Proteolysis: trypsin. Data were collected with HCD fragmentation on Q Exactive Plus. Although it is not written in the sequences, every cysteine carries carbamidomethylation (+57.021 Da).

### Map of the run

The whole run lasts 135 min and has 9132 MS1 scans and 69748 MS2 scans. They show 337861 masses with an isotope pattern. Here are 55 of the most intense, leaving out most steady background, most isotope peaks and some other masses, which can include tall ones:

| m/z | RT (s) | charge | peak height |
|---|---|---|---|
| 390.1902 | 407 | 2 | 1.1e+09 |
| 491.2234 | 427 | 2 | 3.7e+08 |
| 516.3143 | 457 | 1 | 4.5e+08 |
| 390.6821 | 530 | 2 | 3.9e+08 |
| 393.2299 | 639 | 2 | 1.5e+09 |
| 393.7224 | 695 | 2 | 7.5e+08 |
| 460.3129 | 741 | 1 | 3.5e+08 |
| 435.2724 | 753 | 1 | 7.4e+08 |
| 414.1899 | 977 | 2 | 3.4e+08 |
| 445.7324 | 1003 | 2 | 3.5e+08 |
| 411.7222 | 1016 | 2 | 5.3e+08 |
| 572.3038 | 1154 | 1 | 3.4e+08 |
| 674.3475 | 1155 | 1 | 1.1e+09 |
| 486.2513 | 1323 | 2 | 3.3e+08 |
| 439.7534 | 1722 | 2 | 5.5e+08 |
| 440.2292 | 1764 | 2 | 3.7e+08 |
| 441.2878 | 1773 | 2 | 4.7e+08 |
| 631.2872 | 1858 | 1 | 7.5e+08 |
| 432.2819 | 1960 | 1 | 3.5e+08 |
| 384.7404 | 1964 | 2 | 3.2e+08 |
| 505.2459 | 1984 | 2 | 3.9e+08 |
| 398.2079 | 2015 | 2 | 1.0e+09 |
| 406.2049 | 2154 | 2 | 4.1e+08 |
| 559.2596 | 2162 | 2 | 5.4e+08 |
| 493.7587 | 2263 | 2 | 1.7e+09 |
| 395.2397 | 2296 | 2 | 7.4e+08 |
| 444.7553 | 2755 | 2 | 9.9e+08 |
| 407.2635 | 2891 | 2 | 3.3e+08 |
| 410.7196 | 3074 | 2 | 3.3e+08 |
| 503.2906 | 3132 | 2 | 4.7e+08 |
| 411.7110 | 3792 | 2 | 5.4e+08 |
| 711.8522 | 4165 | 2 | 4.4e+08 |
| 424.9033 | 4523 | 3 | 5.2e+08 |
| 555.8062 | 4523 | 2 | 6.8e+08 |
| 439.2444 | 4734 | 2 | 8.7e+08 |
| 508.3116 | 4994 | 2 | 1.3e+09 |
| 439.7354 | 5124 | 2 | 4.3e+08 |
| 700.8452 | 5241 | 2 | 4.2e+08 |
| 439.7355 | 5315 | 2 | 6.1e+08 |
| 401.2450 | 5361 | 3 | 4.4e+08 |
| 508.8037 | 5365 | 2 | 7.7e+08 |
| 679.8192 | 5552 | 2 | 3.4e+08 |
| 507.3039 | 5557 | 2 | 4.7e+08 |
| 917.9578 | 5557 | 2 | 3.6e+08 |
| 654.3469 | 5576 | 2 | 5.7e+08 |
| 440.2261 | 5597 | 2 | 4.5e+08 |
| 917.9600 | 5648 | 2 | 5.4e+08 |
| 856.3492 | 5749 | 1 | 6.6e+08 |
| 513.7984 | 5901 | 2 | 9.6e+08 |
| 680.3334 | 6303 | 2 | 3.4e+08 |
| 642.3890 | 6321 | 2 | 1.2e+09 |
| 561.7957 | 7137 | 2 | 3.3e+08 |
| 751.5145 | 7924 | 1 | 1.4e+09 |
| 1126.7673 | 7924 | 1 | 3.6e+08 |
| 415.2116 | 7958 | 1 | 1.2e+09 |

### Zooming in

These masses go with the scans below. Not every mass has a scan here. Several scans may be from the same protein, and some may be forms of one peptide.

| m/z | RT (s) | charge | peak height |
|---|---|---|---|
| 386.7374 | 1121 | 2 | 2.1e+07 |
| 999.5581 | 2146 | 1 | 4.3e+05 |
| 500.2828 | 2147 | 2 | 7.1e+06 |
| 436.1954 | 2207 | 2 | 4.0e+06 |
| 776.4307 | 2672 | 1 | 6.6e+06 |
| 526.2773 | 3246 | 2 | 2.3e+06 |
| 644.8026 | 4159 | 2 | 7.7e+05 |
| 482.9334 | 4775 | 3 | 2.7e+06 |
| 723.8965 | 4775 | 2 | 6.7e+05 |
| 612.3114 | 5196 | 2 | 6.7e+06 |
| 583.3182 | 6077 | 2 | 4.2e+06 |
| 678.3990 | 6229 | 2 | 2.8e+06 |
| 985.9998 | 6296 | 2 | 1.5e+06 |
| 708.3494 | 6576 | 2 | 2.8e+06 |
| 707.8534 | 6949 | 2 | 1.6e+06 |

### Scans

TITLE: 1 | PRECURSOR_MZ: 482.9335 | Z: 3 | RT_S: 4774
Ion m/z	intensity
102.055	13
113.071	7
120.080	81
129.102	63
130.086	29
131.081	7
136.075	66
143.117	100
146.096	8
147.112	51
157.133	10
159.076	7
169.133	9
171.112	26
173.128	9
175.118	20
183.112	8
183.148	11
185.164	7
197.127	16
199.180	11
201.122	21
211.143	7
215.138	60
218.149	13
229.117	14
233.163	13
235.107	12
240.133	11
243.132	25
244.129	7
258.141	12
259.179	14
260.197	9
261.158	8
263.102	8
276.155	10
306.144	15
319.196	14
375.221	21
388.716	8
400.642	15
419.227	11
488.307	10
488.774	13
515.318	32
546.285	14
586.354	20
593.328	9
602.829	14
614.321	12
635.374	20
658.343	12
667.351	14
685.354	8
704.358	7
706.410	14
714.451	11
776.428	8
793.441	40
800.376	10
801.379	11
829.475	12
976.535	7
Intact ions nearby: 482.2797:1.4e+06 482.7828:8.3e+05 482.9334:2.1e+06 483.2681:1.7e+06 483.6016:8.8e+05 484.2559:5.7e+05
Peak annotations: 147.112 [y1 +K] | 218.149 [y2 +A] | 319.196 [y3 +T] | 515.318 [y5 +PV] | 586.354 [y6 +A] | 714.451 [y7 +K] | 829.475 [y8 +D] | 976.535 [y9 +F] | 488.774 [y9(2+)] | 546.285 [y10(2+) +D] | 602.829 [y11(2+) +L] | 667.351 [y12(2+) +E] | 243.132 [b2 +IE] | 129.102 [y1-H2O] | 130.086 [y1-NH3] | 201.122 [y2-NH3] | 658.343 [y12-H2O(2+)] | 215.138 [a2] | 102.055 [immonium E] | 120.080 [immonium F]
Peptide call: IELDFDKAPVTAK
Estimated confidence: 99%

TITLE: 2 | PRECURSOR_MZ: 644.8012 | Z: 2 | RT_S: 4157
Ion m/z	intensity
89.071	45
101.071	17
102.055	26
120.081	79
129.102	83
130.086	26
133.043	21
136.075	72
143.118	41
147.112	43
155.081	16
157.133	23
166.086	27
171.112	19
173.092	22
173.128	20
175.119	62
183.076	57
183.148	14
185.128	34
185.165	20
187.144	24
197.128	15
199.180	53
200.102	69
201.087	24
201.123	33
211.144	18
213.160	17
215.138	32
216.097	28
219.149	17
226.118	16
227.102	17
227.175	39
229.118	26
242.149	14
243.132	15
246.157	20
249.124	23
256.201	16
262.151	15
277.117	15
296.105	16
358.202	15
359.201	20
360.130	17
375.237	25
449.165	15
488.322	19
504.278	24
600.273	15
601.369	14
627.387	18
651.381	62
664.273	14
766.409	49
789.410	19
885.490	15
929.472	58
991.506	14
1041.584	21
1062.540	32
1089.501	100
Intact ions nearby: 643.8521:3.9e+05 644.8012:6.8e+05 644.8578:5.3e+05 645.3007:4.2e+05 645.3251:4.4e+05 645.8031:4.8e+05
Peak annotations: 175.119 [y1 +R] | 262.151 [y2 +S] | 375.237 [y3 +L] | 488.322 [y4 +I] | 651.381 [y5 +Y] | 766.409 [y6 +D] | 929.472 [y7 +Y] | 1089.501 [y8 +C] | 200.102 [b2 +AQ] | 360.130 [b3 +C] | 600.273 [y9-H2O(2+)] | 183.076 [b2-NH3] | 101.071 [immonium Q] | 133.043 [immonium C(cam)] | 136.075 [immonium Y]
Peptide call: AQCYDYILSR
Estimated confidence: 99%

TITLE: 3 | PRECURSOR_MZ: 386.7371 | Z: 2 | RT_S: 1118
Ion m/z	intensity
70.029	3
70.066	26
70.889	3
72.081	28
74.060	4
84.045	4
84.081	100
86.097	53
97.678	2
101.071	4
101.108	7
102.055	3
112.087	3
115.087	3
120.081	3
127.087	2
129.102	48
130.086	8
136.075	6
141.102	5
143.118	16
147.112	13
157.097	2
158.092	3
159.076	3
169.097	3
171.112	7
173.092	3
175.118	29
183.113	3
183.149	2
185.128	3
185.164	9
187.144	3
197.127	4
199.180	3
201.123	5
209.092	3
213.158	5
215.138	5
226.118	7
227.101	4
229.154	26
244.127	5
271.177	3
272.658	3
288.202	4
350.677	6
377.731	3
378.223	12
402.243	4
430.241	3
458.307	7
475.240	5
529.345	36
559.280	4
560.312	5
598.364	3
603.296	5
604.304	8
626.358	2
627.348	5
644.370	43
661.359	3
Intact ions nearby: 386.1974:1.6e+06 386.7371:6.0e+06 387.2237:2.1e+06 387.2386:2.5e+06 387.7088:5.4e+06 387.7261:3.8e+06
Peak annotations: 175.118 [y1 +R] | 288.202 [y2 +L] | 458.307 [y4 +GI] | 529.345 [y5 +A] | 644.370 [y6 +N[Deamidated]] | 244.127 [b2 +KN[Deamidated]] | 158.092 [y1-NH3] | 271.177 [y2-NH3] | 627.348 [y6-NH3] | 226.118 [b2-H2O] | 227.101 [b2-NH3] | 101.108 [a1] | 377.731 [precursor-H2O(2+)] | 378.223 [precursor-NH3(2+)] | 84.081 [immonium K-NH3] | 86.097 [immonium L/I] | 112.087 [immonium R-NH3]
Peptide call: KN[Deamidated]AGILR
Estimated confidence: 99%

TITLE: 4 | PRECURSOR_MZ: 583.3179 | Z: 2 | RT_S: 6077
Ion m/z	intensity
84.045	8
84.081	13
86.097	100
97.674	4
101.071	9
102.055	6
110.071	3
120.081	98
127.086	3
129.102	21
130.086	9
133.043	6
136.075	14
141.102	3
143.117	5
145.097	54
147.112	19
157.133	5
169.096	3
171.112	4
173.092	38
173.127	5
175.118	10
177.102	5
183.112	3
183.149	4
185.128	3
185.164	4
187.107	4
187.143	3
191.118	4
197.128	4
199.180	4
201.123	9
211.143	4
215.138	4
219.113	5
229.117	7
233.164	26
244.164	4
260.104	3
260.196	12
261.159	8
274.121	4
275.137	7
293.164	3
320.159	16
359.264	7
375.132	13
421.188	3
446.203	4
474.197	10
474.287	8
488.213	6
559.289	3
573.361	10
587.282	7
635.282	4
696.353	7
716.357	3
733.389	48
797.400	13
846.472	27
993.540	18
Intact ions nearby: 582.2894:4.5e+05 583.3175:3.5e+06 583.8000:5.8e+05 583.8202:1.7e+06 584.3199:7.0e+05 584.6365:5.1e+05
Peak annotations: 147.112 [y1 +K] | 260.196 [y2 +L] | 359.264 [y3 +V] | 474.287 [y4 +D] | 573.361 [y5 +V] | 733.389 [y6 +C] | 846.472 [y7 +L] | 993.540 [y8 +F] | 173.092 [b2 +TA] | 320.159 [b3 +F] | 129.102 [y1-H2O] | 130.086 [y1-NH3] | 716.357 [y6-NH3] | 145.097 [a2] | 191.118 [AF-CO internal] | 219.113 [AF internal] | 233.164 [FL-CO internal] | 260.104 [CV internal] | 261.159 [FL internal] | 274.121 [LC internal] | 375.132 [CVD internal] | 421.188 [FLC internal] | 474.197 [CVDV internal] | 488.213 [LCVD internal] | 84.081 [immonium K-NH3] | 86.097 [immonium L/I] | 120.081 [immonium F] | 133.043 [immonium C(cam)]
Peptide call: TAFLCVDVLK
Estimated confidence: 99%

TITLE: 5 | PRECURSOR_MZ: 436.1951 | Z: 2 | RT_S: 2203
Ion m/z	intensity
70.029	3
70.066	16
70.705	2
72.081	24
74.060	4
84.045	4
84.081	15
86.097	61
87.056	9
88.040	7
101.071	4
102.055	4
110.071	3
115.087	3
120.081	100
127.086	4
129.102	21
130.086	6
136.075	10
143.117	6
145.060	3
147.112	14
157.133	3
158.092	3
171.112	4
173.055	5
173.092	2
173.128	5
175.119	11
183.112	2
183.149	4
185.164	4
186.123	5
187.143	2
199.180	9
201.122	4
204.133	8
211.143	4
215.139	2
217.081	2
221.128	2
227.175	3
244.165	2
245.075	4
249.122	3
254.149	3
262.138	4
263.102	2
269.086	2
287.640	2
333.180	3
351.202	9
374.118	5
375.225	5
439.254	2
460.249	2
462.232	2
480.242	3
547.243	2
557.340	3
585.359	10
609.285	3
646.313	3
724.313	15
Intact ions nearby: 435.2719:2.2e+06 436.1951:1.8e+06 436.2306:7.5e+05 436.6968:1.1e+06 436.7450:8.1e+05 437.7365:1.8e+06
Peak annotations: 147.112 [y1 +K] | 204.133 [y2 +G] | 351.202 [y3 +F] | 480.242 [y4 +E] | 609.285 [y5 +E] | 724.313 [y6 +N[Deamidated]] | 263.102 [b2 +FN[Deamidated]] | 129.102 [y1-H2O] | 130.086 [y1-NH3] | 186.123 [y2-H2O] | 462.232 [y4-H2O] | 374.118 [N[Deamidated]EE internal] | 84.045 [immonium E-H2O] | 84.081 [immonium K-NH3] | 102.055 [immonium E] | 120.081 [immonium F]
Peptide call: FN[Deamidated]EEFGK
Estimated confidence: 99%

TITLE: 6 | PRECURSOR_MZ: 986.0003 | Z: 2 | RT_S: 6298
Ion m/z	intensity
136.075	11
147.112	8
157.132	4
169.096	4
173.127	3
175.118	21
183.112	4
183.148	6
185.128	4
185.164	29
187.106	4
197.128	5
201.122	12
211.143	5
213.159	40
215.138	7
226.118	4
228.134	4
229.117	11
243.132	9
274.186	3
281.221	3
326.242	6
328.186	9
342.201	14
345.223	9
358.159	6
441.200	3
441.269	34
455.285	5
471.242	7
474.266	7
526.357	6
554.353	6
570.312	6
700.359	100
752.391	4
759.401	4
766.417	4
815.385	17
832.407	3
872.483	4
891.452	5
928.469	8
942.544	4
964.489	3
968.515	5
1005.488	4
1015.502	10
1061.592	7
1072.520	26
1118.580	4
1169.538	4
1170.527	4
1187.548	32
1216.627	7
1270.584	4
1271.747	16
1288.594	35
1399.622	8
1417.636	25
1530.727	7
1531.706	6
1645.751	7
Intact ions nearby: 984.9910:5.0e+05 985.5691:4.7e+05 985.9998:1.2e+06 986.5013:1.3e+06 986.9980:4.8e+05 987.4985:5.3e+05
Peak annotations: 175.118 [y1 +R] | 274.186 [y2 +V] | 345.223 [y3 +A] | 474.266 [y4 +E] | 700.359 [y6 +PE] | 815.385 [y7 +D] | 928.469 [y8 +I] | 1015.502 [y9 +S] | 1072.520 [y10 +G] | 1187.548 [y11 +D] | 1288.594 [y12 +T] | 1417.636 [y13 +E] | 1530.727 [y14 +I] | 1645.751 [y15 +D] | 213.159 [b2 +LV] | 326.242 [b3 +L] | 441.269 [b4 +D] | 554.353 [b5 +I] | 1169.538 [y11-H2O] | 1170.527 [y11-NH3] | 1270.584 [y12-H2O] | 1399.622 [y13-H2O] | 185.164 [a2] | 526.357 [a5] | 173.127 [SI-CO internal] | 183.112 [SI-H2O internal] | 201.122 [SI internal] | 215.138 [IE-CO internal] | 229.117 [LD internal] | 243.132 [IE internal] | 328.186 [VLD internal] | 342.201 [LDI internal] | 358.159 [DIE internal] | 471.242 [LDIE internal]
Peptide call: LVLDIETDGSIDPEEAVR
Estimated confidence: 99%

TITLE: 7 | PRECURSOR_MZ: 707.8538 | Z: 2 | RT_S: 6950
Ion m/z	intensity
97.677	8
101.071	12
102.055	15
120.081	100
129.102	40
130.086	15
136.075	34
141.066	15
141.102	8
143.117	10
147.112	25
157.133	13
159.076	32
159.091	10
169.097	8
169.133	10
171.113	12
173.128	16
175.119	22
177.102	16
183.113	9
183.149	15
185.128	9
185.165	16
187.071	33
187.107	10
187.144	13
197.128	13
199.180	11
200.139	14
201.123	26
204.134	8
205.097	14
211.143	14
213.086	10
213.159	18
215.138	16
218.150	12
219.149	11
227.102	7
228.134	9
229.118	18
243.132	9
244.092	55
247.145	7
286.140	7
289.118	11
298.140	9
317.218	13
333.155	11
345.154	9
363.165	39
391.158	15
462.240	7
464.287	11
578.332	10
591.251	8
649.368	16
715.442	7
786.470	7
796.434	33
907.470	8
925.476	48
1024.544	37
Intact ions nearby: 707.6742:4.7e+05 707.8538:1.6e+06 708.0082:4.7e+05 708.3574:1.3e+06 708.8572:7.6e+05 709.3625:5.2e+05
Peak annotations: 147.112 [y1 +K] | 218.150 [y2 +A] | 317.218 [y3 +V] | 464.287 [y4 +F] | 578.332 [y5 +N] | 649.368 [y6 +A] | 796.434 [y7 +F] | 925.476 [y8 +E] | 1024.544 [y9 +V] | 187.071 [b2 +DA] | 244.092 [b3 +G] | 391.158 [b4 +F] | 129.102 [y1-H2O] | 130.086 [y1-NH3] | 200.139 [y2-H2O] | 201.123 [y2-NH3] | 907.470 [y8-H2O] | 159.076 [a2] | 363.165 [a4] | 143.117 [VA-CO internal] | 171.113 [VA internal] | 177.102 [GF-CO internal] | 205.097 [GF internal] | 219.149 [FV-CO internal] | 229.118 [VE internal] | 247.145 [FV internal] | 333.155 [FAN internal] | 102.055 [immonium E] | 120.081 [immonium F]
Peptide call: DAGFVEFANFVAK
Estimated confidence: 99%

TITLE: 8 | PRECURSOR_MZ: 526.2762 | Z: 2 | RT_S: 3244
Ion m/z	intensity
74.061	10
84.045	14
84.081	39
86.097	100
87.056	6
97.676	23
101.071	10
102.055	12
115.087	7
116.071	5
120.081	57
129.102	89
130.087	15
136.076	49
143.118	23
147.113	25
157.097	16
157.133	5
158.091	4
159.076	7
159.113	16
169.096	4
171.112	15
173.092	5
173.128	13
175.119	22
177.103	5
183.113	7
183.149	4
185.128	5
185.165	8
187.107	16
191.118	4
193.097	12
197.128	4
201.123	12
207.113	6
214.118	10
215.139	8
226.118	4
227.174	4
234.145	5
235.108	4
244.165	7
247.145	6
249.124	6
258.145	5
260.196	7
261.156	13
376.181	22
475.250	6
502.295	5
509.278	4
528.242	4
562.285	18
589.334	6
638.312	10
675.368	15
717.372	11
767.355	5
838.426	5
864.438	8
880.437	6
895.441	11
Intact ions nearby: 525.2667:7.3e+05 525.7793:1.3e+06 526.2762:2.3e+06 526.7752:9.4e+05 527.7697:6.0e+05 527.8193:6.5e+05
Peak annotations: 147.113 [y1 +K] | 261.156 [y3 +GG] | 376.181 [y4 +D] | 475.250 [y5 +V] | 562.285 [y6 +S] | 675.368 [y7 +L] | 838.426 [y8 +Y] | 895.441 [y9 +G] | 157.097 [b2 +GV] | 214.118 [b3 +G] | 130.087 [y1-NH3] | 187.107 [y2-NH3] | 129.102 [a2] | 173.128 [LS-CO internal] | 183.113 [LS-H2O internal] | 201.123 [LS internal] | 84.081 [immonium K-NH3] | 86.097 [immonium L/I] | 136.076 [immonium Y]
Peptide call: GVGYLSVDGGK
Estimated confidence: 99%

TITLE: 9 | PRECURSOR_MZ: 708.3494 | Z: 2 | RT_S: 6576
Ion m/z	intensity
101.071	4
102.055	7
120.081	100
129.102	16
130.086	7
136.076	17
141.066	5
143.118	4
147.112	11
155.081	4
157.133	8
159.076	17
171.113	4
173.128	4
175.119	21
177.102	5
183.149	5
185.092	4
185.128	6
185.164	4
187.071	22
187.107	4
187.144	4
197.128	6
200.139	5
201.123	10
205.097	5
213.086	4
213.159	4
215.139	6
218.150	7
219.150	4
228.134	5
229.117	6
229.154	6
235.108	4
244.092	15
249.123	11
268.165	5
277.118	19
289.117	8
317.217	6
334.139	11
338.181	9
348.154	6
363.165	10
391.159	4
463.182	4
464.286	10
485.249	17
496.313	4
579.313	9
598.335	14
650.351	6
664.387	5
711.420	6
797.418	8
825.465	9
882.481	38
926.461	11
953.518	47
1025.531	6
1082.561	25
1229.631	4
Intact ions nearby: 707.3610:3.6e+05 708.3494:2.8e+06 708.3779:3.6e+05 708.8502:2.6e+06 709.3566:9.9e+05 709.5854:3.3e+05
Compared with scan 7, the neutral mass is about 0.99 Da heavier. Shared peaks include scan 7's b2, b3, b4, y1, y2, y3 and y4. Shifted by that mass: that scan's y5 to 579.313, y6 to 650.351, y7 to 797.418, y8 to 926.461, y9 to 1025.531.
Peak annotations: 147.112 [y1 +K] | 218.150 [y2 +A] | 317.217 [y3 +V] | 464.286 [y4 +F] | 579.313 [y5 +N[Deamidated]] | 650.351 [y6 +A] | 797.418 [y7 +F] | 926.461 [y8 +E] | 1025.531 [y9 +V] | 187.071 [b2 +DA] | 244.092 [b3 +G] | 391.159 [b4 +F] | 129.102 [y1-H2O] | 130.086 [y1-NH3] | 200.139 [y2-H2O] | 201.123 [y2-NH3] | 159.076 [a2] | 363.165 [a4] | 334.139 [FAN[Deamidated] internal] | 348.154 [EFA internal] | 463.182 [EFAN[Deamidated] internal] | 102.055 [immonium E] | 120.081 [immonium F]
Peptide call: DAGFVEFAN[Deamidated]FVAK
Estimated confidence: 99%

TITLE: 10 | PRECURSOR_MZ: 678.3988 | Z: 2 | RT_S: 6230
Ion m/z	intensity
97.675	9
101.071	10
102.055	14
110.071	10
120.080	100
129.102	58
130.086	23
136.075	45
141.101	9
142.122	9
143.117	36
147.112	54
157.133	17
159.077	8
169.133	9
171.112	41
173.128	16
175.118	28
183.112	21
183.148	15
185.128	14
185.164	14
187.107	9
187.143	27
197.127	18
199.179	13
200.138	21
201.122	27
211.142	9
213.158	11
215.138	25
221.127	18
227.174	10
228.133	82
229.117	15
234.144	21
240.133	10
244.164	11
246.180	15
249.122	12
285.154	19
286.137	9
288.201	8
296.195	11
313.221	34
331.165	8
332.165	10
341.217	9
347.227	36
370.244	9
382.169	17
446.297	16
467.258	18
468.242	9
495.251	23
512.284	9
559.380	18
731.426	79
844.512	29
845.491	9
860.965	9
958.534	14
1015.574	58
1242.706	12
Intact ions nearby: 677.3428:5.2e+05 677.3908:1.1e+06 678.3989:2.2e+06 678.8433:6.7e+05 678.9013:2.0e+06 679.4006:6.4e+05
Peak annotations: 147.112 [y1 +K] | 246.180 [y2 +V] | 347.227 [y3 +T] | 446.297 [y4 +V] | 559.380 [y5 +I] | 731.426 [y7 +GD] | 844.512 [y8 +L] | 1015.574 [y10 +GN] | 1242.706 [y13 +GGL] | 171.112 [b2 +IG] | 228.133 [b3 +G] | 341.217 [b4 +L] | 512.284 [b6 +GN] | 129.102 [y1-H2O] | 130.086 [y1-NH3] | 495.251 [b6-NH3] | 143.117 [a2] | 200.138 [a3] | 313.221 [a4] | 173.128 [VT-CO internal] | 183.112 [VT-H2O internal] | 185.164 [IV-CO internal] | 201.122 [VT internal] | 213.158 [IV internal] | 229.117 [DI internal] | 285.154 [LGN internal] | 286.137 [LGD internal]
Peptide call: IGGLGNLGDIVTVK
Estimated confidence: 99%

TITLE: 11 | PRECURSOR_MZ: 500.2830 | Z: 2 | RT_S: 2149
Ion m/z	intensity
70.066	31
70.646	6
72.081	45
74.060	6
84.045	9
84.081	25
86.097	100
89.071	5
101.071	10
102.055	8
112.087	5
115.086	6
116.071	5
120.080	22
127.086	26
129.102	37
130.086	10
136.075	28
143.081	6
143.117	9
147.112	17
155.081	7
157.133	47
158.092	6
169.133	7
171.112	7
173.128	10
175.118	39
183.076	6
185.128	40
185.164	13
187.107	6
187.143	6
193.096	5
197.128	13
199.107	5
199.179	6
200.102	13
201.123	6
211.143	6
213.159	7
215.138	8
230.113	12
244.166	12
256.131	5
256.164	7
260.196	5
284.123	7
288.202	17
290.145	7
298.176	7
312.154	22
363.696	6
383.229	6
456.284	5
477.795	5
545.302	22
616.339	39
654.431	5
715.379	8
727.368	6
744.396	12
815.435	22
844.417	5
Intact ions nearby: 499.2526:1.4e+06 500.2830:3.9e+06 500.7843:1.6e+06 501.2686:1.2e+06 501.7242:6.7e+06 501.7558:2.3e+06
Peak annotations: 175.118 [y1 +R] | 288.202 [y2 +I] | 545.302 [y5 +GAE] | 616.339 [y6 +A] | 744.396 [y7 +Q] | 815.435 [y8 +A] | 185.128 [b2 +AL] | 256.164 [b3 +A] | 158.092 [y1-NH3] | 727.368 [y7-NH3] | 363.696 [y7-H2O(2+)] | 157.133 [a2] | 200.102 [AGA internal] | 84.045 [immonium E-H2O] | 86.097 [immonium L/I] | 101.071 [immonium Q] | 102.055 [immonium E] | 112.087 [immonium R-NH3]
Peptide call: ALAQAGAEIR
Estimated confidence: 90%

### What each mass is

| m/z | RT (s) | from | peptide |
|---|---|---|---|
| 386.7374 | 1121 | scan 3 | KN[Deamidated]AGILR |
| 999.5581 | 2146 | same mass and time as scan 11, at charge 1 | ALAQAGAEIR |
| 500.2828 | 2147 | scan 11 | ALAQAGAEIR |
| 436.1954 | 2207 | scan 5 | FN[Deamidated]EEFGK |
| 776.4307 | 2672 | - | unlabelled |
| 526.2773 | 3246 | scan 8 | GVGYLSVDGGK |
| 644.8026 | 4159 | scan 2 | AQCYDYILSR |
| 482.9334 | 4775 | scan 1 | IELDFDKAPVTAK |
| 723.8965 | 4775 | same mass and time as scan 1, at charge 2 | IELDFDKAPVTAK |
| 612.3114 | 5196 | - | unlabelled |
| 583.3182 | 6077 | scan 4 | TAFLCVDVLK |
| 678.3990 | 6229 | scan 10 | IGGLGNLGDIVTVK |
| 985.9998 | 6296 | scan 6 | LVLDIETDGSIDPEEAVR |
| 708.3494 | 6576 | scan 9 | DAGFVEFAN[Deamidated]FVAK |
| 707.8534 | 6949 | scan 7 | DAGFVEFANFVAK |